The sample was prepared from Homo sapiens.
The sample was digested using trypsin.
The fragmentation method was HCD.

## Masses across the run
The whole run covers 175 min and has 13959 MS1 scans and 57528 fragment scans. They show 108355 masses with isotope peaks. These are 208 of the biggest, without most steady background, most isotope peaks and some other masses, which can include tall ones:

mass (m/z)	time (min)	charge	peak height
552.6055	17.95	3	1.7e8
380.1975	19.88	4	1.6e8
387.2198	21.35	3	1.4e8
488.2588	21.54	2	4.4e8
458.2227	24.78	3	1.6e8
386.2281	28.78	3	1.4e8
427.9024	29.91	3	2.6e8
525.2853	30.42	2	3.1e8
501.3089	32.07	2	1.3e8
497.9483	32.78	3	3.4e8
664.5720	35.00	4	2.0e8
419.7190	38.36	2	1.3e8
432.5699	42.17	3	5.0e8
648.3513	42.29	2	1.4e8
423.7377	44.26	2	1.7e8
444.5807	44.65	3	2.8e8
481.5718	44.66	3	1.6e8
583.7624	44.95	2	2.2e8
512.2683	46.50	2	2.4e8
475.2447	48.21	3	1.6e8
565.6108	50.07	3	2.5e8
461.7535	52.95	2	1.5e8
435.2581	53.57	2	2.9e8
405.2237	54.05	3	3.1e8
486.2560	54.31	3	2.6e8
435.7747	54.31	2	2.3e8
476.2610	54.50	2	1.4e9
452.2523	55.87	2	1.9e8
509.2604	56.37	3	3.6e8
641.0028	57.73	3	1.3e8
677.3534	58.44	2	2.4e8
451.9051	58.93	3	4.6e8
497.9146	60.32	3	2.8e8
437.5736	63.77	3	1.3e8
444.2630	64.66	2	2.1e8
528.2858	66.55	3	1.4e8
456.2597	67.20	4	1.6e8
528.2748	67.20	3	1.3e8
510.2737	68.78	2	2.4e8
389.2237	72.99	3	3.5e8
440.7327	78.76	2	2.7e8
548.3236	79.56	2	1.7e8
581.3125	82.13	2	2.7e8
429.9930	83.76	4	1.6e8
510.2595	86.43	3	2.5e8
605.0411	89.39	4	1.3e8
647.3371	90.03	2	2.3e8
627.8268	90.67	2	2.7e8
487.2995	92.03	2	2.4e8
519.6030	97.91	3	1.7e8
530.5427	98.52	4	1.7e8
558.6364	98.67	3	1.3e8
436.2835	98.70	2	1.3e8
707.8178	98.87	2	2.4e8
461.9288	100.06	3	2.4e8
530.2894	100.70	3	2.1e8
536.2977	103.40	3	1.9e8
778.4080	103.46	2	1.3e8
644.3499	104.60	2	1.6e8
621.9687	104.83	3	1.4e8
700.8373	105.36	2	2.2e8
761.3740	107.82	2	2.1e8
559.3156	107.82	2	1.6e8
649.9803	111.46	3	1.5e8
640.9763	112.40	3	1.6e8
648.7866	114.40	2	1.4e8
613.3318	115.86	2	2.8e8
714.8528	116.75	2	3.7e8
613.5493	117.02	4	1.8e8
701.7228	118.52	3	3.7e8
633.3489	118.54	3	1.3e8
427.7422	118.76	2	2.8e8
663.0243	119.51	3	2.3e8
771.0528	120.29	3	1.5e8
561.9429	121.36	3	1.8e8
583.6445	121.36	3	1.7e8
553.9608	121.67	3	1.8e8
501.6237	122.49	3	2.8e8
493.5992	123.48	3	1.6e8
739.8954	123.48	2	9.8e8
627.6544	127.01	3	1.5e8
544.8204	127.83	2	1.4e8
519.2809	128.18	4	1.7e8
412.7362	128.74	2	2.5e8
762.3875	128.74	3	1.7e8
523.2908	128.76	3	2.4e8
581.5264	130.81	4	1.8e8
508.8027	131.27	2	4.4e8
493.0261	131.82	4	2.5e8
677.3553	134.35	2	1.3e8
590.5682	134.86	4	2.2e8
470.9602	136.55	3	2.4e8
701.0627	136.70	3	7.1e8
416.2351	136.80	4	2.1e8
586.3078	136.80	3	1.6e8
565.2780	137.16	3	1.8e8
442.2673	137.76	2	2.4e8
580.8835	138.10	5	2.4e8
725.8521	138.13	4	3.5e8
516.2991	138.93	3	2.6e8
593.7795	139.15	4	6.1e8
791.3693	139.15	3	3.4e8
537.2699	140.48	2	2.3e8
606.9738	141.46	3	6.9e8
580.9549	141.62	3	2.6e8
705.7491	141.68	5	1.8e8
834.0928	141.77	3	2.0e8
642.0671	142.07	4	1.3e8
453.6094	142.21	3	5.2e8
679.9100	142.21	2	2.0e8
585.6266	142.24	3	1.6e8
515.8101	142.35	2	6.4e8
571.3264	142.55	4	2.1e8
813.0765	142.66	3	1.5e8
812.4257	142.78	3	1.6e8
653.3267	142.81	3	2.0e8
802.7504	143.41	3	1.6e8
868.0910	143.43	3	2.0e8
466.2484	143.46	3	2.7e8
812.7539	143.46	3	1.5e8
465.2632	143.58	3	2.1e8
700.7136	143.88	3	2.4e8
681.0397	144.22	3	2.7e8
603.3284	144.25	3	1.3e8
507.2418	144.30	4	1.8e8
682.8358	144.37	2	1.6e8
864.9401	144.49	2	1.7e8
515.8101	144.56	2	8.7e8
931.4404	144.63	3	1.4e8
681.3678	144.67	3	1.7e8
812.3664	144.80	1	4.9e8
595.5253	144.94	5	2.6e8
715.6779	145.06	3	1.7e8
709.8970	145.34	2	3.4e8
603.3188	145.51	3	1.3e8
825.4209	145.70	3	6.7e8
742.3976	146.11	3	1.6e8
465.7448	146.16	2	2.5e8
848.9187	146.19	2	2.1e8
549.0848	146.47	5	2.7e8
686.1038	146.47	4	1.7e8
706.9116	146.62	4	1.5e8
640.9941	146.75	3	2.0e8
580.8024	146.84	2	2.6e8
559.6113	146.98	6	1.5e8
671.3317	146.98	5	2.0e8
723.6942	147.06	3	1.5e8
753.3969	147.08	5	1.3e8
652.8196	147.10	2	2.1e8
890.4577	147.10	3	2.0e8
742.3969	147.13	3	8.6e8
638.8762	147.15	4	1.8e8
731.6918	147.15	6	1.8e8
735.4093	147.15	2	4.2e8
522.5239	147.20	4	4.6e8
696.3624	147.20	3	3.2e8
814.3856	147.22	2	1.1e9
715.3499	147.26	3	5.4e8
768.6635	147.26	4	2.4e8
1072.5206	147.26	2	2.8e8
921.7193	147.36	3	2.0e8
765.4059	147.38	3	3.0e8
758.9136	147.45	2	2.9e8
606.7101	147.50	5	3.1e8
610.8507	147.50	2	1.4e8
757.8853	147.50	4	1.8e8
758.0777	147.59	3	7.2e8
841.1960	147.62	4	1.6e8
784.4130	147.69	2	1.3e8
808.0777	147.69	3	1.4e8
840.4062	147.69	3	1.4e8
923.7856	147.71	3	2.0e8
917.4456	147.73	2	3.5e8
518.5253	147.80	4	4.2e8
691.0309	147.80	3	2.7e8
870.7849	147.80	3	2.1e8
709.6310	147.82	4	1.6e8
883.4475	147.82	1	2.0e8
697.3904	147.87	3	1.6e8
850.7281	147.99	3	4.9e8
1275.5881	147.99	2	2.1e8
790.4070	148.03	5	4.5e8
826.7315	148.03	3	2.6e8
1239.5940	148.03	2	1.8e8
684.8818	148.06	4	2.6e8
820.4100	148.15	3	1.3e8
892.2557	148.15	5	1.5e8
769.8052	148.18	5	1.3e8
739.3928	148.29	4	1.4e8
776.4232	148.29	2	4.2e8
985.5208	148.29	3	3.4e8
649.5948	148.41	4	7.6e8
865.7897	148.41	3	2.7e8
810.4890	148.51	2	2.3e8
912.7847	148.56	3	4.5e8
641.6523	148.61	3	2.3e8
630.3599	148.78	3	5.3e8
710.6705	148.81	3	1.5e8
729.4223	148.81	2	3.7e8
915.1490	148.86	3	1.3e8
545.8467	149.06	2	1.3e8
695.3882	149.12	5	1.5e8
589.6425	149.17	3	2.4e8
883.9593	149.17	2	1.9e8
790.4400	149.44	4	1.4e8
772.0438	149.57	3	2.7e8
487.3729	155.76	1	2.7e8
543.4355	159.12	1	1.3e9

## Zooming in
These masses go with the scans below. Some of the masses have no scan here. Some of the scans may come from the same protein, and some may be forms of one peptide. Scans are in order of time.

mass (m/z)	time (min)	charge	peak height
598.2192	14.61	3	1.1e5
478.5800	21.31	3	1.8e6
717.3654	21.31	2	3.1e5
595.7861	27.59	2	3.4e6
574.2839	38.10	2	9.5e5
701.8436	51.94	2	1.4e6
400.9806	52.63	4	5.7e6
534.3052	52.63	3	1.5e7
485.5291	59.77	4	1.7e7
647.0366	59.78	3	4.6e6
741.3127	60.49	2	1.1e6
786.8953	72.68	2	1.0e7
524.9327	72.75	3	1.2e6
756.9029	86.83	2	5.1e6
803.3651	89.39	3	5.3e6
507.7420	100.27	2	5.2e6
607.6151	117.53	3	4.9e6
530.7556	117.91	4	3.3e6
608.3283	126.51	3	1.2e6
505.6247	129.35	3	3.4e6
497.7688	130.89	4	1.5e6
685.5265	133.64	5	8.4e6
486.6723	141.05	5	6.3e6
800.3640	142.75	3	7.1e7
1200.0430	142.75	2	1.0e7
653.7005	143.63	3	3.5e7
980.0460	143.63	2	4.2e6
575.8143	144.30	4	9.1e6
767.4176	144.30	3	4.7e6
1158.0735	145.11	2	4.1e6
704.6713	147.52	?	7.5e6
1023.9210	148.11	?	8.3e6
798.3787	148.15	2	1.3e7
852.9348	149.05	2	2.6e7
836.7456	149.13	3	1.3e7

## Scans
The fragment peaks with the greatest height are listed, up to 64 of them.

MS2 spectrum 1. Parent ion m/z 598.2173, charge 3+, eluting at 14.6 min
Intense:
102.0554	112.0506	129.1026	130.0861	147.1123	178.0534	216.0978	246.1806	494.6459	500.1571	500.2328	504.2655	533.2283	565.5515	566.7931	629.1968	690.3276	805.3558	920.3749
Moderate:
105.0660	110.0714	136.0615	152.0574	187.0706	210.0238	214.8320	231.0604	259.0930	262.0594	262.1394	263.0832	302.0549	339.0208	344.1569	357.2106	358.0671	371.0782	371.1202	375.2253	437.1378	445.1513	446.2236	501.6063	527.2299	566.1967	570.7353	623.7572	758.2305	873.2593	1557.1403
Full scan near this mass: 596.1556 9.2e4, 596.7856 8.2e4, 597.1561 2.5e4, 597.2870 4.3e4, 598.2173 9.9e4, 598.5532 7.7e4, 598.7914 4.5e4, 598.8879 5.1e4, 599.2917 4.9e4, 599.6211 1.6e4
Annotation: y1 +K 147.1123, y2 +V 246.1806, y3 +E 375.2253, y4 +E 504.2655, y6 +GE 690.3276, y7 +D 805.3558, y8 +D 920.3749, b4 500.1571, b5 +E 629.1968, b6 +E 758.2305, b7 +D 873.2593, b7++ 437.1378, b8++ +D 494.6459, y1-H2O 129.1026, y1-NH3 130.0861, y3-H2O 357.2106, GE internal 187.0706, DD internal 231.0604, EE internal 259.0930, immonium E 102.0554, immonium H 110.0714
Leading candidate: SC(cam)HDEEDDDGEEEVK [99%]

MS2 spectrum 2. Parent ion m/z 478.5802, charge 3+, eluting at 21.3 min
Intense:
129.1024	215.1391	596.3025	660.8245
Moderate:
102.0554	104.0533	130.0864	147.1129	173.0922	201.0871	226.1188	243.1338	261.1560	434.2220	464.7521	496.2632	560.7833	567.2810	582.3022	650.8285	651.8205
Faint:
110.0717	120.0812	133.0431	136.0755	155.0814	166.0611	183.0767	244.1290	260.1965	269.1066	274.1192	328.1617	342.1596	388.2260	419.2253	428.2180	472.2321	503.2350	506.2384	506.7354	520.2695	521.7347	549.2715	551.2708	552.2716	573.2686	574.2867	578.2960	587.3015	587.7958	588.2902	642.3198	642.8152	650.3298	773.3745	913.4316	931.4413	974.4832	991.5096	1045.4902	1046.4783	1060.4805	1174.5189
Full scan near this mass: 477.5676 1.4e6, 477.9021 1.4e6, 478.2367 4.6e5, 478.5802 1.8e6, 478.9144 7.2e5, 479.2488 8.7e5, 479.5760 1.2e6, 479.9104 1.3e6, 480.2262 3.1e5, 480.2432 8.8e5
Annotation: y1 +K 147.1129, y2 +N 261.1560, y4 +GT 419.2253, y5 +T 520.2695, y7++ +RV 388.2260, y9 +TD 991.5096, y9++ 496.2632, y10++ +E 560.7833, y11++ +A 596.3025, y12++ +E 660.8245, b2 +IE 243.1338, y1-H2O 129.1024, y1-NH3 130.0864, y2-NH3 244.1290, y3-NH3++ 173.0922, y9-NH3 974.4832, y10-NH3++ 552.2716, y12-H2O++ 651.8205, a2 215.1391, EA-H2O internal 183.0767, EA internal 201.0871, immonium E 102.0554
Leading candidate: IEAETDRVTGTNK [99%]

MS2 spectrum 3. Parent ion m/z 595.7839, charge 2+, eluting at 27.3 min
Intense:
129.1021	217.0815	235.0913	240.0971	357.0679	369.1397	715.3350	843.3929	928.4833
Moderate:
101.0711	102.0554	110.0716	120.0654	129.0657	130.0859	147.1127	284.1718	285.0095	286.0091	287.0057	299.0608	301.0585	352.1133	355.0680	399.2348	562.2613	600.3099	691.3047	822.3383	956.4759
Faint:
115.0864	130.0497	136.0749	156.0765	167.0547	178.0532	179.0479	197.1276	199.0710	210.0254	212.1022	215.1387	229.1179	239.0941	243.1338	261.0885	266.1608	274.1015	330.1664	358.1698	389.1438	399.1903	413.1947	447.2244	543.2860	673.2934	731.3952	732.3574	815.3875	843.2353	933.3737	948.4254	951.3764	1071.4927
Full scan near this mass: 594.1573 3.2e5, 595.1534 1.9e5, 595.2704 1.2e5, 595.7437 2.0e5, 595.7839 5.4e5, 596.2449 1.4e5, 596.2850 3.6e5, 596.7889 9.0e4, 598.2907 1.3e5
Annotation: y1 +T 120.0654, y2 +D 235.0913, b3 +RIE 399.2348, b5 +GS 543.2860, b6 +G 600.3099, b7 +D 715.3350, b7++ 358.1698, b8 +Q 843.3929, b9 +I 956.4759, b10 +D 1071.4927, y1-H2O 102.0554, y2-H2O 217.0815, y3-H2O 330.1664, b8-H2O++ 413.1947, a9 928.4833, EGS internal 274.1015, immonium Q 101.0711
Leading candidate: RIEGSGDQIDT [99%]

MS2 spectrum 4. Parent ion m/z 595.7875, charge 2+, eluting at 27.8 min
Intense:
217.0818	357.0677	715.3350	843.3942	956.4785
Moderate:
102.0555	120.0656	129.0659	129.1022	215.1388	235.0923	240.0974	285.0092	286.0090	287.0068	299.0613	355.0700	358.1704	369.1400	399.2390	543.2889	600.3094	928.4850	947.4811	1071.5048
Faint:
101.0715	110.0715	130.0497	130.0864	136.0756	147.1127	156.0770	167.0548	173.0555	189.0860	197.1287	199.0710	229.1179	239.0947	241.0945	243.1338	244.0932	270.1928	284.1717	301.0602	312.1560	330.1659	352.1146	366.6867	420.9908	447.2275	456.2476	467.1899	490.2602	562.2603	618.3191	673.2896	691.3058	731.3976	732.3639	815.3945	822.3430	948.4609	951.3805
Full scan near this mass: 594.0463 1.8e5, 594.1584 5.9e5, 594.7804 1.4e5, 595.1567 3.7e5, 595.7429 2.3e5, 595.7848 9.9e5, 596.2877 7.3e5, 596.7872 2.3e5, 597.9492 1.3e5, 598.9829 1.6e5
Same precursor as scan 3. Shared peaks include that scan's b6, b7, b7++, b8, b9, b10, y1 and y2.
Annotation: y1 +T 120.0656, y2 +D 235.0923, b2 +RI 270.1928, b3 +E 399.2390, b5 +GS 543.2889, b6 +G 600.3094, b7 +D 715.3350, b7++ 358.1704, b8 +Q 843.3942, b9 +I 956.4785, b10 +D 1071.5048, y1-H2O 102.0555, y2-H2O 217.0818, y3-H2O 330.1659, a8 815.3945, a9 928.4850, GD internal 173.0555, IE-CO internal 215.1388, ID internal 229.1179, IE internal 243.1338, DQ internal 244.0932, immonium Q 101.0715
Leading candidate: RIEGSGDQIDT [99%]

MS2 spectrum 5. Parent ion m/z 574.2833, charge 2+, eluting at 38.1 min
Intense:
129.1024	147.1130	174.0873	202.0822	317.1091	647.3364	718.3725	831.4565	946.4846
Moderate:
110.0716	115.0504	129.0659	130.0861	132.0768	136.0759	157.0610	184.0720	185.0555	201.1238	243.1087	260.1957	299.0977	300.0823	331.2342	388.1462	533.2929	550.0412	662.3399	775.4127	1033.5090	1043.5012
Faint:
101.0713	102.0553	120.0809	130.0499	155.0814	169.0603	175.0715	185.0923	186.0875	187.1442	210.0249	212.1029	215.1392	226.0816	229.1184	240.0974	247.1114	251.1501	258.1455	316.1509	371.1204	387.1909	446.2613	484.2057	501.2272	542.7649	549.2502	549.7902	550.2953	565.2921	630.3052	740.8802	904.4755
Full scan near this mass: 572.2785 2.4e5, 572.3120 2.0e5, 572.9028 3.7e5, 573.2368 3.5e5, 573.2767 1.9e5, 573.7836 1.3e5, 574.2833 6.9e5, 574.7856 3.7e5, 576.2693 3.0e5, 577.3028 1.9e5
Annotation: y1 +K 147.1130, y2 +L 260.1957, y3 +A 331.2342, y4 +D 446.2613, y5 +S 533.2929, y6 +N 647.3364, y7 +A 718.3725, y8 +L 831.4565, y9 +D 946.4846, y10 +S 1033.5090, b2 +NS 202.0822, b3 +D 317.1091, b5 +LA 501.2272, y1-H2O 129.1024, y1-NH3 130.0861, y5-H2O++ 258.1455, y6-NH3 630.3052, b2-H2O 184.0720, b2-NH3 185.0555, b3-H2O 299.0977, b3-NH3 300.0823, b5-NH3 484.2057, a2 174.0873, AN internal 186.0875, DL-CO internal 201.1238, DL internal 229.1184, SDL internal 316.1509, ANSD internal 388.1462
Leading candidate: NSDLANSDALK [99%]

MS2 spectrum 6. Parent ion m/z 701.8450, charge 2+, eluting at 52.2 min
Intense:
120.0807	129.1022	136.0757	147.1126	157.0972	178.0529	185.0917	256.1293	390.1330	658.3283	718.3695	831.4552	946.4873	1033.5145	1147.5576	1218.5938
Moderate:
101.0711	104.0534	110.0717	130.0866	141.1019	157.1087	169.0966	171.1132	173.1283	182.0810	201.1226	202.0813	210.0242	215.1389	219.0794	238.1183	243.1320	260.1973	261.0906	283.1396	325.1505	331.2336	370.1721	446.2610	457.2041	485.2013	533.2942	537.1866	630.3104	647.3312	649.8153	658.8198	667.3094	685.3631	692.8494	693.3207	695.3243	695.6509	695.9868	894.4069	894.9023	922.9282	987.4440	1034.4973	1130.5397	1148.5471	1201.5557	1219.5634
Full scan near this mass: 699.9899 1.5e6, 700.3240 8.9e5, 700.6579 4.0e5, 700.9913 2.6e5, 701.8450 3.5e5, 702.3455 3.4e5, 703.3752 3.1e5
Relative to scan 5, the neutral mass is about 255.12 Da heavier. The peaks in common include scan 5's y3, y4, y5, y6, y7, y8, y9 and y10. Moved by the same mass: scan 5's b2 to 457.2041 (b5 here).
Annotation: y1 +K 147.1126, y2 +L 260.1973, y3 +A 331.2336, y4 +D 446.2610, y5 +S 533.2942, y6 +N 647.3312, y7 +A 718.3695, y8 +L 831.4552, y9 +D 946.4873, y10 +S 1033.5145, y11 +N 1147.5576, y12 +A 1218.5938, y13++ +P 658.3283, b2 +SP 185.0917, b3 +A 256.1293, b4 +N 370.1721, b5 +S 457.2041, y1-H2O 129.1022, y1-NH3 130.0866, y6-NH3 630.3104, y11-NH3 1130.5397, y13-NH3++ 649.8153, b3-H2O 238.1183, b7-H2O 667.3094, a2 157.0972, PA-CO internal 141.1019, PA internal 169.0966, NS internal 202.0813, PAN internal 283.1396, PANSD internal 485.2013
Leading candidate: SPANSDLANSDALK [99%]

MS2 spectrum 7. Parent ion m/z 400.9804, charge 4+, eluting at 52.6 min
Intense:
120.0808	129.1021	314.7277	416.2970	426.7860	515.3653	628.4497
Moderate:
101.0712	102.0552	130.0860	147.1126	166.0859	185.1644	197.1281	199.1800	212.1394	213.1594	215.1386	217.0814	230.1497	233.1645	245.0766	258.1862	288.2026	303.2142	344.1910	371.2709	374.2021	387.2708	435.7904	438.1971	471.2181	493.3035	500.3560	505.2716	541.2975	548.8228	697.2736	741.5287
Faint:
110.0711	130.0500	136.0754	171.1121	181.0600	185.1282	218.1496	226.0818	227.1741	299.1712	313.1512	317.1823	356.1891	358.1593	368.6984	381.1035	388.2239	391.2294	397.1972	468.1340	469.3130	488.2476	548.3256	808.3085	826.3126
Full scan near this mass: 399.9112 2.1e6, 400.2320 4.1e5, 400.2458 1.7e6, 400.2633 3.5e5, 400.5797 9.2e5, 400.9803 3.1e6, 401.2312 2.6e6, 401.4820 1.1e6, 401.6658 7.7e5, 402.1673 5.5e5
Annotation: y1 +K 147.1126, y2 +R 303.2142, y3 +I 416.2970, y4 +V 515.3653, y4++ 258.1862, y5 +L 628.4497, y5++ 314.7277, y6 +I 741.5287, y6++ 371.2709, y7++ +E 435.7904, y8++ +D 493.3035, b2 +KT 230.1497, b3 +S 317.1823, b4 +G 374.2021, b5 +N 488.2476, y1-H2O 129.1021, y1-NH3 130.0860, y7-H2O++ 426.7860, y9-H2O++ 548.3256, y9-NH3++ 548.8228, b2-H2O 212.1394, b3-H2O 299.1712, b4-H2O 356.1891, b5-NH3 471.2181, LV-CO internal 185.1644, IL-CO internal 199.1800, LV internal 213.1594, DE-CO internal 217.0814, IL internal 227.1741, DE internal 245.0766, DEI internal 358.1593, immonium Q 101.0712, immonium E 102.0552
Leading candidate: KTSGNQDEILVIRK [99%]

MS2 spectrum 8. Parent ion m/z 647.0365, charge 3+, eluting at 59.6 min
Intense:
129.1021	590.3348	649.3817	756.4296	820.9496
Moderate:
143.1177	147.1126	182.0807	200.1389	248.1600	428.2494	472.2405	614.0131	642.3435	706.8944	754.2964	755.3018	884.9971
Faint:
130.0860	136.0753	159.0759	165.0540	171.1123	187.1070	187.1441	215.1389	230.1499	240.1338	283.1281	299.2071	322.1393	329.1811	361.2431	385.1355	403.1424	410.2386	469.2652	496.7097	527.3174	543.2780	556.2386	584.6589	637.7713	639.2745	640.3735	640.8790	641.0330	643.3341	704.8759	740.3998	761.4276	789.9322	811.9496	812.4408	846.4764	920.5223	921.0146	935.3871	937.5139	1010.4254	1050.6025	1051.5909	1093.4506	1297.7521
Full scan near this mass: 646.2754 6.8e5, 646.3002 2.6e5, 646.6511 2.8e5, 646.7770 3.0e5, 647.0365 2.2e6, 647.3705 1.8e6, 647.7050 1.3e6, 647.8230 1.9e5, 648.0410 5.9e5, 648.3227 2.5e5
Annotation: y1 +K 147.1126, y2 +T 248.1600, y3 +I 361.2431, y12 1297.7521, y12++ 649.3817, y13++ +D 706.8944, y14++ +V 756.4296, y15++ +E 820.9496, y16++ +K 884.9971, y16+++ 590.3348, y17++ +A 920.5223, y17+++ 614.0131, b2 +VA 171.1123, b3 +K 299.2071, b4 +E 428.2494, b5 +V 527.3174, b6 +D 642.3435, b14++ 740.3998, b15++ +V 789.9322, b16++ +I 846.4764, y1-H2O 129.1021, y1-NH3 130.0860, y2-H2O 230.1499, y12-H2O++ 640.3735, y15-H2O++ 811.9496, y15-NH3++ 812.4408, b4-H2O 410.2386, a2 143.1177, precursor-H2O+++ 641.0330, TI-CO internal 187.1441, AK internal 200.1389, TI internal 215.1389, AKE internal 329.1811, KEVD internal 472.2405, y12-H2O++ isotope 640.8790
Leading candidate: VAKEVDPQGQRTIGVITK [99%]

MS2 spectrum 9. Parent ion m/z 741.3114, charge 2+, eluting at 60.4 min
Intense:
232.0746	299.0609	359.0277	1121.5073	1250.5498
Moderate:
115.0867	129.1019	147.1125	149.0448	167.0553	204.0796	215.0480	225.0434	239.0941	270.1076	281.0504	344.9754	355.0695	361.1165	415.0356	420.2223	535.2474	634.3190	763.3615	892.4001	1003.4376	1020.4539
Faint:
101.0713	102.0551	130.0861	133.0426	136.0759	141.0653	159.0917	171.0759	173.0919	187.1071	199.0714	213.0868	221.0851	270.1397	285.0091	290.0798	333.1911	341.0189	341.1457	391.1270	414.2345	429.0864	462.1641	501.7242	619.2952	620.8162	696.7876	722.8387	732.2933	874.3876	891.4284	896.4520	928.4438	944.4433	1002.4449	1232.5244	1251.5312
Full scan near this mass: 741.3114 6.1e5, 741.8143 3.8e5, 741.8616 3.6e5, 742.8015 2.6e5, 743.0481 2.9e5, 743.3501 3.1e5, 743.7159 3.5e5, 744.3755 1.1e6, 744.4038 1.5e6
Annotation: y1 +K 147.1125, y2 +W 333.1911, y3 +S 420.2223, y4 +D 535.2474, y5 +V 634.3190, y6 +E 763.3615, y7 +E 892.4001, y8 +Q 1020.4539, y9 +T 1121.5073, y10 +E 1250.5498, b2 +AC(cam) 232.0746, b3 +E 361.1165, b4 +T 462.1641, y1-H2O 129.1019, y1-NH3 130.0861, y7-H2O 874.3876, y8-H2O 1002.4449, y8-NH3 1003.4376, y8-H2O++ 501.7242, y11-H2O++ 696.7876, a2 204.0796, C(cam)ET internal 391.1270, immonium Q 101.0713, immonium E 102.0551, immonium C(cam) 133.0426, immonium W 159.0917
Leading candidate: AC(cam)ETQEEVDSWK [99%]

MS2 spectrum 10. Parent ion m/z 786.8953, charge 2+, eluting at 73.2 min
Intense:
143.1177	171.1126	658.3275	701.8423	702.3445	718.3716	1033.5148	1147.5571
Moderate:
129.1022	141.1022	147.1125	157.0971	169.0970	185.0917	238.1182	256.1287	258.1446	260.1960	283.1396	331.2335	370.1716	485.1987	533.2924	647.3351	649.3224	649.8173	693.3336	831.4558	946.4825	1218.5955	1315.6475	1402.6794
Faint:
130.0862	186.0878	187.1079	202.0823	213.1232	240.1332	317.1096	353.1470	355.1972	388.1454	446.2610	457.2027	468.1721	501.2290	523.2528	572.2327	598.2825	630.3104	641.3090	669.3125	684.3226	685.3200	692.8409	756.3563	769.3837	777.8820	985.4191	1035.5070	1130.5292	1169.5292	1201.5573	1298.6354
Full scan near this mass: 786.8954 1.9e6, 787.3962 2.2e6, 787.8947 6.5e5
Against scan 6, this peptide measures about 170.10 Da heavier. The peaks in common include scan 6's y6, y7, y8, y9, y10, y11, y12 and y13++. Shifted by that mass: scan 6's b2 to 355.1972 (b4 here).
Annotation: y1 +K 147.1125, y2 +L 260.1960, y3 +A 331.2335, y4 +D 446.2610, y5 +S 533.2924, y6 +N 647.3351, y7 +A 718.3716, y8 +L 831.4558, y9 +D 946.4825, y10 +S 1033.5148, y11 +N 1147.5571, y12 +A 1218.5955, y13 +P 1315.6475, y13++ 658.3275, y14 +S 1402.6794, y14++ 701.8423, b2 +AV 171.1126, b3 +S 258.1446, b4 +P 355.1972, y1-H2O 129.1022, y1-NH3 130.0862, y6-NH3 630.3104, y11-NH3 1130.5292, y12-NH3 1201.5573, y13-H2O++ 649.3224, y13-NH3++ 649.8173, y14-H2O++ 692.8409, y14-NH3++ 693.3336, b3-H2O 240.1332, b6-NH3 523.2528, a2 143.1177, PA-CO internal 141.1022, SP-CO internal 157.0971, PA internal 169.0970, SP internal 185.0917, AN internal 186.0878, VS internal 187.1079, NS internal 202.0823, SPA-H2O internal 238.1182, SPA internal 256.1287, PAN internal 283.1396, NSD internal 317.1096, SPAN internal 370.1716, ANSD internal 388.1454, PANSD internal 485.1987, PANSDL internal 598.2825, y14++ isotope 702.3445
Leading candidate: AVSPANSDLANSDALK [99%]

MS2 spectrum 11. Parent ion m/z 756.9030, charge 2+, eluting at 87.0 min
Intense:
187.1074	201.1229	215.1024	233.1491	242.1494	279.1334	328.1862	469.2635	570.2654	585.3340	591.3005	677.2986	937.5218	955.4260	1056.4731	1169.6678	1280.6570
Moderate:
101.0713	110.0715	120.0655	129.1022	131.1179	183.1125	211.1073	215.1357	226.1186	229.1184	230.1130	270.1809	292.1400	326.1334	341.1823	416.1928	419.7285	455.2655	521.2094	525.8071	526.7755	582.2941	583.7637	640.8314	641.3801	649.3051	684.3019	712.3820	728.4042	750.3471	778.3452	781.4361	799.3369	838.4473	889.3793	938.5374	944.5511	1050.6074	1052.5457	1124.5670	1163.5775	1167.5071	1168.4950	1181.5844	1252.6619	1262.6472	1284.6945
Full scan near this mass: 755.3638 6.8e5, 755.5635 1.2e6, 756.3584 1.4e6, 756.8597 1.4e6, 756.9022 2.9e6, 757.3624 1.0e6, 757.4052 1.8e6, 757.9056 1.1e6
Annotation: y1 +T 120.0655, y2 +I 233.1491, y9 944.5511, y11 +PQ 1169.6678, y11++ 585.3340, y12 +D 1284.6945, b2 +EV 229.1184, b10 1124.5670, b11 +G 1181.5844, b11++ 591.3005, b12 +V 1280.6570, b12++ 640.8314, y2-H2O 215.1357, b2-H2O 211.1073, b3-H2O 326.1334, b11-H2O 1163.5775, b11-H2O++ 582.2941, b12-H2O 1262.6472, a2 201.1229, a12 1252.6619, IGV internal 270.1809, immonium Q 101.0713
Leading candidate: EVDPQGQRTIGVIT [99%]

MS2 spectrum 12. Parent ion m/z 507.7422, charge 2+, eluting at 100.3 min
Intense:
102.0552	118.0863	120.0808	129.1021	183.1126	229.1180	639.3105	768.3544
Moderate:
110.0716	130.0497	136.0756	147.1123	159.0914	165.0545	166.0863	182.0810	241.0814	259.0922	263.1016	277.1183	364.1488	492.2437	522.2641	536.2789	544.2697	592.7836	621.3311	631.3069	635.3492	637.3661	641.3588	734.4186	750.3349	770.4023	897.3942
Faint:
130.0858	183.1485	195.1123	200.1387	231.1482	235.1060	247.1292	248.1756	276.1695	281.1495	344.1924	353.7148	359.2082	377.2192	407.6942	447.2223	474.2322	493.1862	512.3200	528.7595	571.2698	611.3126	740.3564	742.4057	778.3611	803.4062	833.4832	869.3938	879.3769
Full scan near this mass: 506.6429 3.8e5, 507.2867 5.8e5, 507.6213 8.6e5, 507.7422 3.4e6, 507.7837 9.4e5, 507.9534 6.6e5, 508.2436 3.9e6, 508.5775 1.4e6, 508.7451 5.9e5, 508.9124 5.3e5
Annotation: y1 +V 118.0863, y2 +E 247.1292, b2 +KF 276.1695, b3 +T 377.2192, b4 +D 492.2437, b5 +F 639.3105, b6 +E 768.3544, b7 +E 897.3942, y2-H2O 229.1180, b3-H2O 359.2082, b4-H2O 474.2322, b6-H2O 750.3349, b7-H2O 879.3769, a2 248.1756, a5 611.3126, a6 740.3564, FTD internal 364.1488, immonium E 102.0552, immonium F 120.0808
Leading candidate: KFTDFEEV [99%]

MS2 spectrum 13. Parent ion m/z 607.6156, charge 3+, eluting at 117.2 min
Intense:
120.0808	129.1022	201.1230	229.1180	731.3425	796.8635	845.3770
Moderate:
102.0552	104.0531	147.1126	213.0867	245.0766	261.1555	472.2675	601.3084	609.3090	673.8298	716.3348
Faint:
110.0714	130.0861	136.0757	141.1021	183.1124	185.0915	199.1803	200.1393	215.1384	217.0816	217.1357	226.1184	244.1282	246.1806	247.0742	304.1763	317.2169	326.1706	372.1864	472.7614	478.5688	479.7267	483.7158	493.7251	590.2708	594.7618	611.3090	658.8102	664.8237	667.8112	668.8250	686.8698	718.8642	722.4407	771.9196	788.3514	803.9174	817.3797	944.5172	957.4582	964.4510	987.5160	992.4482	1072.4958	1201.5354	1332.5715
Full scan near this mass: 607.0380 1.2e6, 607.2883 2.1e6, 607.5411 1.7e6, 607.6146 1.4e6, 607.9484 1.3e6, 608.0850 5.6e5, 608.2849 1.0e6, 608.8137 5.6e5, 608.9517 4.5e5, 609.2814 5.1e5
Annotation: y1 +K 147.1126, y2 +N 261.1555, y8 944.5172, y8++ 472.7614, y11++ +GTD 609.3090, y12++ +E 673.8298, y13++ +D 731.3425, y14++ +M 796.8635, b2 +DL 229.1180, y1-H2O 129.1022, y1-NH3 130.0861, y2-NH3 244.1282, y3-H2O 372.1864, y12-H2O++ 664.8237, y14-NH3++ 788.3514, a2 201.1230, TD internal 217.0816, DE internal 245.0766, MD internal 247.0742, immonium E 102.0552, immonium M 104.0531
Leading candidate: DLMDEGTDARDVLENK [99%]

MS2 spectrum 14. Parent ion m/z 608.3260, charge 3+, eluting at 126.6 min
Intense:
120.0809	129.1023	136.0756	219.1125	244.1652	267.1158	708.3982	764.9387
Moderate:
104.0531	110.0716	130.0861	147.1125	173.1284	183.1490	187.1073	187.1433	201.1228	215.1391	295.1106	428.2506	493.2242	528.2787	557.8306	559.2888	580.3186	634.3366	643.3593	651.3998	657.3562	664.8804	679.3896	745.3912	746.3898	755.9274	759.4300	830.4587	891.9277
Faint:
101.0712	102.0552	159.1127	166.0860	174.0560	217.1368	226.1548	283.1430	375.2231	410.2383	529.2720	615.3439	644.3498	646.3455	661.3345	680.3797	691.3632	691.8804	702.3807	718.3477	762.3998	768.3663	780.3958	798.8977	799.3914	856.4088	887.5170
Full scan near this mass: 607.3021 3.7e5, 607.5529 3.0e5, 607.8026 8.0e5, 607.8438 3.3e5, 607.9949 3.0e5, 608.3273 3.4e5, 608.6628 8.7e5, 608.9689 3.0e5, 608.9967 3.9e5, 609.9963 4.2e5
Annotation: y1 +K 147.1125, y3 +VE 375.2231, y5 +RD 646.3455, y6 +L 759.4300, y7 +K 887.5170, y9++ +NL 557.8306, y10++ +D 615.3439, y11++ +V 664.8804, y12++ +S 708.3982, y13++ +L 764.9387, y14++ +M 830.4587, b2 +YM 295.1106, y1-H2O 129.1023, y1-NH3 130.0861, y13-H2O++ 755.9274, b10-H2O++ 580.3186, a2 267.1158, SV-CO internal 159.1127, LS-CO internal 173.1284, SV internal 187.1073, LS internal 201.1228, immonium E 102.0552, immonium M 104.0531, immonium Y 136.0756
Leading candidate: YMLSVDNLKLRDVEK [99%]

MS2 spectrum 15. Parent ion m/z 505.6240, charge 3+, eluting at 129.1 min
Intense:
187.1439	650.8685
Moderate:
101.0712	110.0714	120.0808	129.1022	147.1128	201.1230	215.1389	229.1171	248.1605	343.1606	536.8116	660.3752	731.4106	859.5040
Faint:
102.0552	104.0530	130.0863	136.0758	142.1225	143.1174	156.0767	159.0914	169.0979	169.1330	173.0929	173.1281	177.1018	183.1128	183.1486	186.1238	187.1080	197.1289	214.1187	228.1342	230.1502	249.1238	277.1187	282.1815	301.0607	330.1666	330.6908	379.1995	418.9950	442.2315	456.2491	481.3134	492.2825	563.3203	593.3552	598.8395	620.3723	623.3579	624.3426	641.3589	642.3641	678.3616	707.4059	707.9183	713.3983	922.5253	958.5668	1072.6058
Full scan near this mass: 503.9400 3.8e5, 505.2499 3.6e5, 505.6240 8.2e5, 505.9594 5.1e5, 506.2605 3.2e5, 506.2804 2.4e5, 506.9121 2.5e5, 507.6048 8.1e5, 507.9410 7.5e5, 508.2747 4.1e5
Annotation: y1 +K 147.1128, y2 +T 248.1605, y3 +M 379.1995, y4 +L 492.2825, y5 +A 563.3203, y6 +P 660.3752, y6++ 330.6908, y7 +A 731.4106, y8 +K 859.5040, y9 +V 958.5668, y10 +N 1072.6058, y10++ 536.8116, y11++ +I 593.3552, y12++ +D 650.8685, y13++ +L 707.4059, b2 +TL 215.1389, b3 +D 330.1666, y1-H2O 129.1022, y1-NH3 130.0863, y2-H2O 230.1502, y6-H2O 642.3641, y7-H2O 713.3983, b2-H2O 197.1289, a2 187.1439, AP internal 169.0979, NV-CO internal 186.1238, LD-CO internal 201.1230, NV internal 214.1187, IN internal 228.1342, LD internal 229.1171, PAL internal 282.1815, DIN internal 343.1606, DINV internal 442.2315, immonium M 104.0530
Leading candidate: TLDINVKAPALMTK [99%]

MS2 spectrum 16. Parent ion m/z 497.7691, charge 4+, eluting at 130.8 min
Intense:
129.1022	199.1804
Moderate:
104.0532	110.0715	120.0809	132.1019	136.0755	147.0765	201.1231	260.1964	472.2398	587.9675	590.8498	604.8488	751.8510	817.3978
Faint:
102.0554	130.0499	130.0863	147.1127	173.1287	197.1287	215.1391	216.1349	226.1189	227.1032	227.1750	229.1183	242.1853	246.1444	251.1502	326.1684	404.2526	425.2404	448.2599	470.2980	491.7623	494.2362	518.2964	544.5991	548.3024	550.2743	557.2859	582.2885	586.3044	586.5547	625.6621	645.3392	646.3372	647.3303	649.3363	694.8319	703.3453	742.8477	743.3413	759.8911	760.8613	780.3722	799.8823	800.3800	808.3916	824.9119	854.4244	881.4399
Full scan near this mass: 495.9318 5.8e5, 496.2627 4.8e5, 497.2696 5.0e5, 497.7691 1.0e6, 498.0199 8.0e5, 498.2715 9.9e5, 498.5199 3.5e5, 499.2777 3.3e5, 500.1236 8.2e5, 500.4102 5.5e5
Annotation: no ion series assigned
Leading candidate: not identified

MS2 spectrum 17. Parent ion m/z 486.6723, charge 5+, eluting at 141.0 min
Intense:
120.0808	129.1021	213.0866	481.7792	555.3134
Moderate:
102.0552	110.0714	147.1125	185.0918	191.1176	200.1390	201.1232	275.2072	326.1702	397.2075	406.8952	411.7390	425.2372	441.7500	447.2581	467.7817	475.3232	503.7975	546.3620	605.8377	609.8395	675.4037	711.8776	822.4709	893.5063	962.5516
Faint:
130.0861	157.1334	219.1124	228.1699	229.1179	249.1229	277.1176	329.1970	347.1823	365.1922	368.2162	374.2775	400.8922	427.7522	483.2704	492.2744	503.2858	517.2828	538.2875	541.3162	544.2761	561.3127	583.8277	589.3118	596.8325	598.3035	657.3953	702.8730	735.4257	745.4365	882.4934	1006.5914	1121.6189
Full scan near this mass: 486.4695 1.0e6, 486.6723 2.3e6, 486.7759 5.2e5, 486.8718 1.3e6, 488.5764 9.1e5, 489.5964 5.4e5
Annotation: y1 +K 147.1125, y2 +K 275.2072, y3 +V 374.2775, y4 +T 475.3232, y5 +A 546.3620, y6 +E 675.4037, y7 +F 822.4709, y7++ 411.7390, y8 +A 893.5063, y8++ 447.2581, y9 +L 1006.5914, y9++ 503.7975, y10 +D 1121.6189, y10++ 561.3127, y11++ +P 609.8395, y11+++ 406.8952, b3 +NIH 365.1922, b8++ 425.2372, b9 +L 962.5516, b9++ 481.7792, b10++ +F 555.3134, b11++ +T 605.8377, b13++ +PD 711.8776, y1-H2O 129.1021, y1-NH3 130.0861, y6-H2O 657.3953, y6-H2O++ 329.1970, b3-H2O 347.1823, b5-H2O 517.2828, b11-H2O++ 596.8325, b13-H2O++ 702.8730, a2 200.1390, PD-CO internal 185.0918, AF-CO internal 191.1176, TV internal 201.1232, PD internal 213.0866, AF internal 219.1124, VK internal 228.1699, DL internal 229.1179, FT internal 249.1229, FE internal 277.1176, PDL internal 326.1702, PDLA internal 397.2075, PDLAF internal 544.2761, immonium E 102.0552, immonium H 110.0714, immonium F 120.0808
Leading candidate: NIHGIRTGLFTPDLAFEATVKK at M+1 [99%]

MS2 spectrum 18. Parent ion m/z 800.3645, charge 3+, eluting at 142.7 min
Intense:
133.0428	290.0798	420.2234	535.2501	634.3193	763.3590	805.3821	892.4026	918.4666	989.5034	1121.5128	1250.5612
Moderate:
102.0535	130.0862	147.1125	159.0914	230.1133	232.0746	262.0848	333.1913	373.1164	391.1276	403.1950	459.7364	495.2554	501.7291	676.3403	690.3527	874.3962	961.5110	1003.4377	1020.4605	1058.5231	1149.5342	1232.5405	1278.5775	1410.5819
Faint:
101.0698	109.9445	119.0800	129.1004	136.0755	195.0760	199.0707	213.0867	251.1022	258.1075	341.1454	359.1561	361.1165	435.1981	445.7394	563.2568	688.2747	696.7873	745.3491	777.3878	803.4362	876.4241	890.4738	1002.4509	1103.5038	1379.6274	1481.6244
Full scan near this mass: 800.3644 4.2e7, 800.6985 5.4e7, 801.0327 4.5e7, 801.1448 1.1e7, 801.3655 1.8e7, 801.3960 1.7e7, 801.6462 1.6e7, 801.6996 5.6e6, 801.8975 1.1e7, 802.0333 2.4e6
Relative to scan 9, this peptide measures about 917.46 Da heavier. Recurring here: scan 9's y3, y4, y5, y6, y7, y8, y9 and y10. Moved by the same mass: scan 9's b2 to 1149.5342 (b9 here), b3 to 1278.5775 (b10 here), b4 to 1379.6274 (b11 here).
Annotation: y1 +K 147.1125, y2 +W 333.1913, y3 +S 420.2234, y4 +D 535.2501, y5 +V 634.3193, y6 +E 763.3590, y7 +E 892.4026, y8 +Q 1020.4605, y9 +T 1121.5128, y10 +E 1250.5612, y11 +C(cam) 1410.5819, y12 +A 1481.6244, b3 +DYR 435.1981, b4 +Q 563.2568, b5 +L 676.3403, b6 +E 805.3821, b6++ 403.1950, b7 +L 918.4666, b7++ 459.7364, b8 +A 989.5034, b8++ 495.2554, b9 +C(cam) 1149.5342, b10 +E 1278.5775, b11 +T 1379.6274, y1-H2O 129.1004, y1-NH3 130.0862, y6-H2O 745.3491, y7-H2O 874.3962, y8-H2O 1002.4509, y8-NH3 1003.4377, y8-H2O++ 501.7291, y9-H2O 1103.5038, y10-H2O 1232.5405, y11-H2O++ 696.7873, a2 251.1022, a6 777.3878, a7 890.4738, a8 961.5110, TQ internal 230.1133, AC(cam) internal 232.0746, QE internal 258.1075, C(cam)E-CO internal 262.0848, C(cam)E internal 290.0798, ETQ-H2O internal 341.1454, ETQ internal 359.1561, AC(cam)E internal 361.1165, C(cam)ET-H2O internal 373.1164, C(cam)ET internal 391.1276, immonium Q 101.0698, immonium E 102.0535, immonium C(cam) 133.0428, immonium Y 136.0755, immonium W 159.0914
Leading candidate: DYRQLELAC(cam)ETQEEVDSWK [99%]

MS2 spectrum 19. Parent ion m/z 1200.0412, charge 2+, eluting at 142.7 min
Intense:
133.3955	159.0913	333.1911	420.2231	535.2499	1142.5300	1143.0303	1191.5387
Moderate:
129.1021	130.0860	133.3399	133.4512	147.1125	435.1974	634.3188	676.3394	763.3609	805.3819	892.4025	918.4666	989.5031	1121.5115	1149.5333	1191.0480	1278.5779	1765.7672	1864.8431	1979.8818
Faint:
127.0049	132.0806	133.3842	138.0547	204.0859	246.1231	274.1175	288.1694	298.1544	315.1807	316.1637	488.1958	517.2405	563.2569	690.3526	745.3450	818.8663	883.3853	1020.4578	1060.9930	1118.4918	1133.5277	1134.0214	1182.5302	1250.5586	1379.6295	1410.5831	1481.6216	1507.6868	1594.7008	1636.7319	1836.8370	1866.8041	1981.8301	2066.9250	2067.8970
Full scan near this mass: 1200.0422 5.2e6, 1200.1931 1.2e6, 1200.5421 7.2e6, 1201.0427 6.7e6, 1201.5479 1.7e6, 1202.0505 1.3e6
The same neutral mass as scan 18, at another charge and at about the same time. Recurring here: that scan's y5, y6, y7, y8, y9, y10, y11 and y12.
Annotation: y1 +K 147.1125, y2 +W 333.1911, y3 +S 420.2231, y4 +D 535.2499, y5 +V 634.3188, y6 +E 763.3609, y7 +E 892.4025, y8 +Q 1020.4578, y9 +T 1121.5115, y10 +E 1250.5586, y11 +C(cam) 1410.5831, y12 +A 1481.6216, y13 +L 1594.7008, y15 +LE 1836.8370, y17++ +RQ 1060.9930, y18++ +Y 1142.5300, b3 +DYR 435.1974, b4 +Q 563.2569, b5 +L 676.3394, b6 +E 805.3819, b7 +L 918.4666, b8 +A 989.5031, b9 +C(cam) 1149.5333, b10 +E 1278.5779, b11 +T 1379.6295, b12 +Q 1507.6868, b13 +E 1636.7319, b13++ 818.8663, b14 +E 1765.7672, b14++ 883.3853, b15 +V 1864.8431, y1-H2O 129.1021, y1-NH3 130.0860, y2-H2O 315.1807, y2-NH3 316.1637, y4-H2O 517.2405, y6-H2O 745.3450, y18-H2O++ 1133.5277, y18-NH3++ 1134.0214, precursor-H2O++ 1191.0480, precursor-NH3++ 1191.5387, SW-CO internal 246.1231, SW internal 274.1175, ETQE internal 488.1958, immonium W 159.0913, y18++ isotope 1143.0303
Leading candidate: DYRQLELAC(cam)ETQEEVDSWK [99%]

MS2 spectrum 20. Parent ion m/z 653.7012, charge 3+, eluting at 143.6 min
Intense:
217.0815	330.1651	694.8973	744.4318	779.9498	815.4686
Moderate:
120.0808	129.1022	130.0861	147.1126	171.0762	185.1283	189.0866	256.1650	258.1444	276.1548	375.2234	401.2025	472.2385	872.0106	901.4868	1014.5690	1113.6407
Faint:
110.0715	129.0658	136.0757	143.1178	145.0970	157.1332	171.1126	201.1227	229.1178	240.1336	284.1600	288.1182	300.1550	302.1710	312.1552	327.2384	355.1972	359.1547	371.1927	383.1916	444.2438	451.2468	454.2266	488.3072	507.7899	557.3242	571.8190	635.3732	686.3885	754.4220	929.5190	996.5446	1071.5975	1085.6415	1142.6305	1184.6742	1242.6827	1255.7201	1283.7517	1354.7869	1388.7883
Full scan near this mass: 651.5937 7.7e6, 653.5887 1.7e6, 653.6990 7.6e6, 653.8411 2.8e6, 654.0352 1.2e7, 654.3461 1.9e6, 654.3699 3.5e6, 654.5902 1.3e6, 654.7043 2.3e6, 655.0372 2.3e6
Annotation: y1 +K 147.1126, y2 +E 276.1548, y3 +V 375.2234, y4 +I 488.3072, y5 +F 635.3732, y13 1388.7883, y13++ 694.8973, y14++ +V 744.4318, y15++ +A 779.9498, y16++ +A 815.4686, y17++ +L 872.0106, y18++ +D 929.5190, b2 +TD 217.0815, b3 +L 330.1651, b4 +A 401.2025, b5 +A 472.2385, y1-H2O 129.1022, y1-NH3 130.0861, y2-H2O 258.1444, y13-NH3++ 686.3885, b3-H2O 312.1552, b4-H2O 383.1916, b5-H2O 454.2266, a2 189.0866, a3 302.1710, a5 444.2438, AV-CO internal 143.1178, LA-CO internal 157.1332, AV internal 171.1126, LA internal 185.1283, DL-CO internal 201.1227, DL internal 229.1178, LAA internal 256.1650, DLA internal 300.1550, VPAS internal 355.1972, DLAA internal 371.1927, immonium F 120.0808
Leading candidate: TDLAAVPASRGITAFIVEK [99%]

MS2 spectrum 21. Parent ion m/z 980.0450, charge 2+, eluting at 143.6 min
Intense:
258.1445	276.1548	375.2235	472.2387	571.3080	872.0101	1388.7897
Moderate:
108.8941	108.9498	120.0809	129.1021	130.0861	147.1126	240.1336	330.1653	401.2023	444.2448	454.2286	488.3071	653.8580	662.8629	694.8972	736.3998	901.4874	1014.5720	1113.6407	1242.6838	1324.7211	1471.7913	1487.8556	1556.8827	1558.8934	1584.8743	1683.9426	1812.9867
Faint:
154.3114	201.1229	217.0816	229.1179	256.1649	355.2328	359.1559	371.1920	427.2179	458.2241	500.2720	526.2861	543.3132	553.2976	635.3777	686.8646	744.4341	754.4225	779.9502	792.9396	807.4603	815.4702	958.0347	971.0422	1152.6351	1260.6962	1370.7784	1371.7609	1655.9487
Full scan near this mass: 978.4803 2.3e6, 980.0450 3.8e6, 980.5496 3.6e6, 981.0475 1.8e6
The same neutral mass as scan 20, in a different charge state and at about the same time. Recurring here: scan 20's y4, y5, y13, y13++, y14++, y15++, y16++ and y17++.
Annotation: y1 +K 147.1126, y2 +E 276.1548, y3 +V 375.2235, y4 +I 488.3071, y5 +F 635.3777, y7 +TA 807.4603, y13 1388.7897, y13++ 694.8972, y14 +V 1487.8556, y14++ 744.4341, y15 +A 1558.8934, y15++ 779.9502, y16++ +A 815.4702, y17++ +L 872.0101, b2 +TD 217.0816, b3 +L 330.1653, b4 +A 401.2023, b5 +A 472.2387, b6 +V 571.3080, b12 1152.6351, b14 +TA 1324.7211, b14++ 662.8629, b15 +F 1471.7913, b15++ 736.3998, b16 +I 1584.8743, b16++ 792.9396, b17 +V 1683.9426, b18 +E 1812.9867, y1-H2O 129.1021, y1-NH3 130.0861, y2-H2O 258.1445, y13-H2O 1370.7784, y13-NH3 1371.7609, b5-H2O 454.2286, b6-H2O 553.2976, b14-H2O++ 653.8580, a5 444.2448, a6 543.3132, a16 1556.8827, a17 1655.9487, precursor-H2O++ 971.0422, DL-CO internal 201.1229, DL internal 229.1179, LAA internal 256.1649, LAAV internal 355.2328, DLAA internal 371.1920, immonium F 120.0809
Leading candidate: TDLAAVPASRGITAFIVEK [99%]

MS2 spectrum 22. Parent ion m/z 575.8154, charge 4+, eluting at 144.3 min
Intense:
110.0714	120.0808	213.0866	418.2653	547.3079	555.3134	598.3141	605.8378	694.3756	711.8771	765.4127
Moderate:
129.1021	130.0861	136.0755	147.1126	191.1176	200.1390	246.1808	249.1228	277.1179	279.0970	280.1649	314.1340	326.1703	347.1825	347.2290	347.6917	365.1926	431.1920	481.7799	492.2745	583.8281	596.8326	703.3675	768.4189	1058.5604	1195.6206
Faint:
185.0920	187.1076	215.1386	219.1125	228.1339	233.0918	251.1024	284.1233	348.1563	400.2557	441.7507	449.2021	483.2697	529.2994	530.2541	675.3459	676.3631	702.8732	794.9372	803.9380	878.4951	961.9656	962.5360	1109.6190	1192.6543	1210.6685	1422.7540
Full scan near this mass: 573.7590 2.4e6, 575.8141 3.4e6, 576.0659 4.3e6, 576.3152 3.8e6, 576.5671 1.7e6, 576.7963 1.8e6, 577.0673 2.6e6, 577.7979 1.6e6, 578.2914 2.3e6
Annotation: y1 +K 147.1126, y2 +V 246.1808, y3 +T 347.2290, y4 +A 418.2653, y5 +E 547.3079, y6 +F 694.3756, y6++ 347.6917, y7 +A 765.4127, y8 +L 878.4951, b2 +NI 228.1339, b3 +H 365.1926, b9++ 481.7799, b10 +F 1109.6190, b10++ 555.3134, b11 +T 1210.6685, b11++ 605.8378, b13 +PD 1422.7540, b13++ 711.8771, b14++ +L 768.4189, b15++ +A 803.9380, y1-H2O 129.1021, y1-NH3 130.0861, y4-H2O 400.2557, y5-H2O 529.2994, y6-H2O 676.3631, b3-H2O 347.1825, b11-H2O 1192.6543, b11-H2O++ 596.8326, b13-H2O++ 702.8732, b13-NH3++ 703.3675, b15-H2O++ 794.9372, a2 200.1390, PD-CO internal 185.0920, AF-CO internal 191.1176, PD internal 213.0866, AF internal 219.1125, FT internal 249.1228, FE internal 277.1179, TPD internal 314.1340, PDL internal 326.1703, AFE internal 348.1563, FEAT internal 449.2021, immonium H 110.0714, immonium F 120.0808
Leading candidate: NIHGIRTGLFTPDLAFEATVK [99%]

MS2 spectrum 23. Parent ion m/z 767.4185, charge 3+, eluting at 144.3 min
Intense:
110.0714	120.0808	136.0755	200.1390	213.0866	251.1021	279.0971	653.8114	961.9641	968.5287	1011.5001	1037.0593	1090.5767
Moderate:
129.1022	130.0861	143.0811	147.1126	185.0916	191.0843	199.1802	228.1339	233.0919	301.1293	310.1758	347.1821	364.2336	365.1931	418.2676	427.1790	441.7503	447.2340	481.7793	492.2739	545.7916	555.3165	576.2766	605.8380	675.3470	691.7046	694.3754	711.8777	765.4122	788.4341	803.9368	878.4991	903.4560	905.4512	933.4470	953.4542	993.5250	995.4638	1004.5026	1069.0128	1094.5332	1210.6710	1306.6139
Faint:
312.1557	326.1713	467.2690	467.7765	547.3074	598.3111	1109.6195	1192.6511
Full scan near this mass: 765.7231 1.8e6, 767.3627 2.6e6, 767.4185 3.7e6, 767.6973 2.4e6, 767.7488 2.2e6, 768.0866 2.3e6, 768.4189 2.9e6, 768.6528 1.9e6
Same neutral mass as scan 22, at another charge and at about the same time. The peaks in common include scan 22's b13++, b15++, y1, y4, y5, y6, y7 and y8.
Annotation: y1 +K 147.1126, y4 +ATV 418.2676, y5 +E 547.3074, y6 +F 694.3754, y7 +A 765.4122, y8 +L 878.4991, y9 +D 993.5250, y10 +P 1090.5767, y10++ 545.7916, y18++ 968.5287, y19++ +H 1037.0593, y19+++ 691.7046, b2 +NI 228.1339, b3 +H 365.1931, b9++ 481.7793, b10 +F 1109.6195, b10++ 555.3165, b11 +T 1210.6710, b11++ 605.8380, b13++ +PD 711.8777, b15++ +LA 803.9368, y1-H2O 129.1022, y1-NH3 130.0861, b3-H2O 347.1821, b11-H2O 1192.6511, a2 200.1390, PD-CO internal 185.0916, PD internal 213.0866, PDL internal 326.1713, immonium H 110.0714, immonium F 120.0808
Leading candidate: NIHGIRTGLFTPDLAFEATVK [99%]

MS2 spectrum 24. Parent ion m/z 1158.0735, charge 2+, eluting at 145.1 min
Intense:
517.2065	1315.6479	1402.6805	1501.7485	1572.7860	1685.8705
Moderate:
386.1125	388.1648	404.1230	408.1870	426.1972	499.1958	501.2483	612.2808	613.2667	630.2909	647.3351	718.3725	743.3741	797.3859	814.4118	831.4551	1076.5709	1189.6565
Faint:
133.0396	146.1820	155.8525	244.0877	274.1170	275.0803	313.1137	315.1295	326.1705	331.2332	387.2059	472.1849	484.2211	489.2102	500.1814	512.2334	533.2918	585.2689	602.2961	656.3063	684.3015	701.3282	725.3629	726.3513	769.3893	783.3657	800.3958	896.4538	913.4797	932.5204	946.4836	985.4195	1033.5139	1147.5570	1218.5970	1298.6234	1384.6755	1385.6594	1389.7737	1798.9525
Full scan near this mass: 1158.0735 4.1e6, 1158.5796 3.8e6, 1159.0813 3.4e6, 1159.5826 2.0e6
Against scan 10, the neutral mass is about 742.36 Da heavier. Shared peaks include that scan's y7, y8, y9, y10, y11, y12, y13 and y14. Moved by the same mass: that scan's b2 to 913.4797 (b8 here).
Annotation: y3 +ALK 331.2332, y5 +SD 533.2918, y6 +N 647.3351, y7 +A 718.3725, y8 +L 831.4551, y9 +D 946.4836, y10 +S 1033.5139, y11 +N 1147.5570, y12 +A 1218.5970, y13 +P 1315.6479, y14 +S 1402.6805, y15 +V 1501.7485, y16 +A 1572.7860, y17 +L 1685.8705, y18 +I 1798.9525, b3 +ENC(cam) 404.1230, b4 +L 517.2065, b5 +I 630.2909, b6 +L 743.3741, b7 +A 814.4118, b8 +V 913.4797, y13-NH3 1298.6234, y14-H2O 1384.6755, y14-NH3 1385.6594, b3-H2O 386.1125, b4-H2O 499.1958, b4-NH3 500.1814, b5-H2O 612.2808, b5-NH3 613.2667, b6-H2O 725.3629, b6-NH3 726.3513, b7-NH3 797.3859, b8-NH3 896.4538, a4 489.2102, a5 602.2961, NC(cam) internal 275.0803, C(cam)LI internal 387.2059, NC(cam)L internal 388.1648, NC(cam)LI internal 501.2483
Leading candidate: ENC(cam)LILAVSPANSDLANSDALK [90%]

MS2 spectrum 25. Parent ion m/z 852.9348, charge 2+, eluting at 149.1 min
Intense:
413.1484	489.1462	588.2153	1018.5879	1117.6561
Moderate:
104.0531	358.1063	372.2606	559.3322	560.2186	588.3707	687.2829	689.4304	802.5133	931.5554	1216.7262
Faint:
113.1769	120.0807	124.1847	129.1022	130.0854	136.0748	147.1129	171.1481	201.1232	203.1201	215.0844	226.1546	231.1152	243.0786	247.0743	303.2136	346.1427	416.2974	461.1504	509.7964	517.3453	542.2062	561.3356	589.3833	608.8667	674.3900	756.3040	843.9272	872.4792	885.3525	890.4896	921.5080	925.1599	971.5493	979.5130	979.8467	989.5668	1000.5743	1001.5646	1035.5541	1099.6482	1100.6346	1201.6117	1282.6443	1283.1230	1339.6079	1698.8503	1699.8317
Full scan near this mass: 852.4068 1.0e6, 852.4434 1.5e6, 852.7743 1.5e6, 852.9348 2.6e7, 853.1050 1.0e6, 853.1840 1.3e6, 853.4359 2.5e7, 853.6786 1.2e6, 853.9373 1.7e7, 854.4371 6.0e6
Annotation: y1 +K 147.1129, y2 +R 303.2136, y3 +I 416.2974, y4 +T 517.3453, y6 +TA 689.4304, y7 +L 802.5133, y8 +E 931.5554, y9 +S 1018.5879, y9++ 509.7964, y10 +V 1117.6561, y10++ 559.3322, y11 +V 1216.7262, y11++ 608.8667, y12++ +M 674.3900, b2 +C(pyrocam)V 243.0786, b3 +D 358.1063, b4 +M 489.1462, b5 +V 588.2153, b6 +V 687.2829, y1-H2O 129.1022, y1-NH3 130.0854, y9-H2O 1000.5743, y9-NH3 1001.5646, y10-H2O 1099.6482, y10-NH3 1100.6346, b7-H2O 756.3040, b8-H2O 885.3525, a2 215.0844, a4 461.1504, a5 560.2186, precursor-H2O++ 843.9272, MV-CO internal 203.1201, MV internal 231.1152, DM internal 247.0743, VDM internal 346.1427, immonium M 104.0531
Leading candidate: C(pyrocam)VDMVVSELTATIRK [75%] or anything else [25%]

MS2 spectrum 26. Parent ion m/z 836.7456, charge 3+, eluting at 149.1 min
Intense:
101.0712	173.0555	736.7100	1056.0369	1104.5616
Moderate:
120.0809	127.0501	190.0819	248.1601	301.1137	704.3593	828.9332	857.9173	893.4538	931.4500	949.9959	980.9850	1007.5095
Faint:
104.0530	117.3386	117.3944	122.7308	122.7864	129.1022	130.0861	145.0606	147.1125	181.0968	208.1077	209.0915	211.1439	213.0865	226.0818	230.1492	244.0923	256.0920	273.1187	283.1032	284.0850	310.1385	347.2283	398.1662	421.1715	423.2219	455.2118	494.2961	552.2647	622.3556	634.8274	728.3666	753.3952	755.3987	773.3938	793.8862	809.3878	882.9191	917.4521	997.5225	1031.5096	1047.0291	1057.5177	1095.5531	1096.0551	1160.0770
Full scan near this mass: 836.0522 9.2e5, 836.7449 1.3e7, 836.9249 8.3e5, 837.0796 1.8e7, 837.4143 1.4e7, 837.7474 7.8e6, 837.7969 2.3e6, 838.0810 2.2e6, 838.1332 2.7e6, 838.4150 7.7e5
Annotation: y1 +K 147.1125, y2 +T 248.1601, y3 +V 347.2283, y4 +F 494.2961, y5 +Q 622.3556, y6 +M 753.3952, y8 +ML 997.5225, y10++ +RD 634.8274, y12++ +QI 755.3987, y13++ +F 828.9332, y14++ +E 893.4538, y15++ +I 949.9959, y16++ +D 1007.5095, y17++ +P 1056.0369, y18++ +P 1104.5616, y18+++ 736.7100, b2 +GD 173.0555, b3 +Q 301.1137, b4 +P 398.1662, y1-H2O 129.1022, y1-NH3 130.0861, y2-H2O 230.1492, y17-H2O++ 1047.0291, y18-H2O++ 1095.5531, y18-NH3++ 1096.0551, y19-NH3++ 1160.0770, b3-H2O 283.1032, b3-NH3 284.0850, a2 145.0606, a3 273.1187, PD internal 213.0865, DQ internal 244.0923, PPD internal 310.1385, PPDI internal 423.2219, PDIE internal 455.2118, PPDIE internal 552.2647, immonium Q 101.0712, immonium M 104.0530, immonium F 120.0809
Leading candidate: GDQPPDIEFQIRDMLMQFVTK [99%]

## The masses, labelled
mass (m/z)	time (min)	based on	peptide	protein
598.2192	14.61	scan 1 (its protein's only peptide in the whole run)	SC(cam)HDEEDDDGEEEVK	RYR2 (rests on one peptide)
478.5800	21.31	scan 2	IEAETDRVTGTNK	DNM1 (or a close relative)
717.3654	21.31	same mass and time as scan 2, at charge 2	IEAETDRVTGTNK	DNM1 (or a close relative)
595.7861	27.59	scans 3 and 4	RIEGSGDQIDT	DNM1
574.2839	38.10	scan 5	NSDLANSDALK	DNM1
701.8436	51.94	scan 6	SPANSDLANSDALK	DNM1
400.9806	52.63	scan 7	KTSGNQDEILVIRK	DNM1
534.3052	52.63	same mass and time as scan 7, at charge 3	KTSGNQDEILVIRK	DNM1
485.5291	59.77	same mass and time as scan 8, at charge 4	VAKEVDPQGQRTIGVITK	DNM1
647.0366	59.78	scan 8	VAKEVDPQGQRTIGVITK	DNM1
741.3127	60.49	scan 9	AC(cam)ETQEEVDSWK	DNM1
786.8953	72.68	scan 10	AVSPANSDLANSDALK	DNM1
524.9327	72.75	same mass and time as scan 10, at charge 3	AVSPANSDLANSDALK	DNM1
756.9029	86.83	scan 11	EVDPQGQRTIGVIT	DNM1
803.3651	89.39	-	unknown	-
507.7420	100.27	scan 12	KFTDFEEV	DNM1
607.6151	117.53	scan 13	DLMDEGTDARDVLENK	DNM1 (or a close relative)
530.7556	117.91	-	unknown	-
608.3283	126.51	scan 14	YMLSVDNLKLRDVEK	DNM1
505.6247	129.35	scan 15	TLDINVKAPALMTK	DHRS4 (or a close relative)
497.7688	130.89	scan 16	unknown	-
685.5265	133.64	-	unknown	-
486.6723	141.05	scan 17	NIHGIRTGLFTPDLAFEATVKK at M+1	a variant or close relative of DNM1
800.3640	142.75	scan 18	DYRQLELAC(cam)ETQEEVDSWK	DNM1
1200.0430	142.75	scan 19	DYRQLELAC(cam)ETQEEVDSWK	DNM1
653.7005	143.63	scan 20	TDLAAVPASRGITAFIVEK	IVD
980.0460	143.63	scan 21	TDLAAVPASRGITAFIVEK	IVD
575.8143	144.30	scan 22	NIHGIRTGLFTPDLAFEATVK	a variant or close relative of DNM1
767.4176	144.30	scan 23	NIHGIRTGLFTPDLAFEATVK	a variant or close relative of DNM1
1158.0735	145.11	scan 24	ENC(cam)LILAVSPANSDLANSDALK	DNM1
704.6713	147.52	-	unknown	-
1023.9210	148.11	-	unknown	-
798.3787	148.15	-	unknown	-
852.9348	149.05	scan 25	C(pyrocam)VDMVVSELTATIRK (uncertain)	a variant or close relative of DNM1, if the peptide is right
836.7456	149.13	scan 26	GDQPPDIEFQIRDMLMQFVTK	DNM1

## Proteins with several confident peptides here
- Scans 2, 3, 4, 5, 6, 7, 8, 9, 10, 11, 12, 13, 14, 17, 18, 19, 22, 23, 24 and 26: 17 peptides of Dynamin-1 (DNM1, Q05193) or of its close relatives. Scan 25 may belong here too.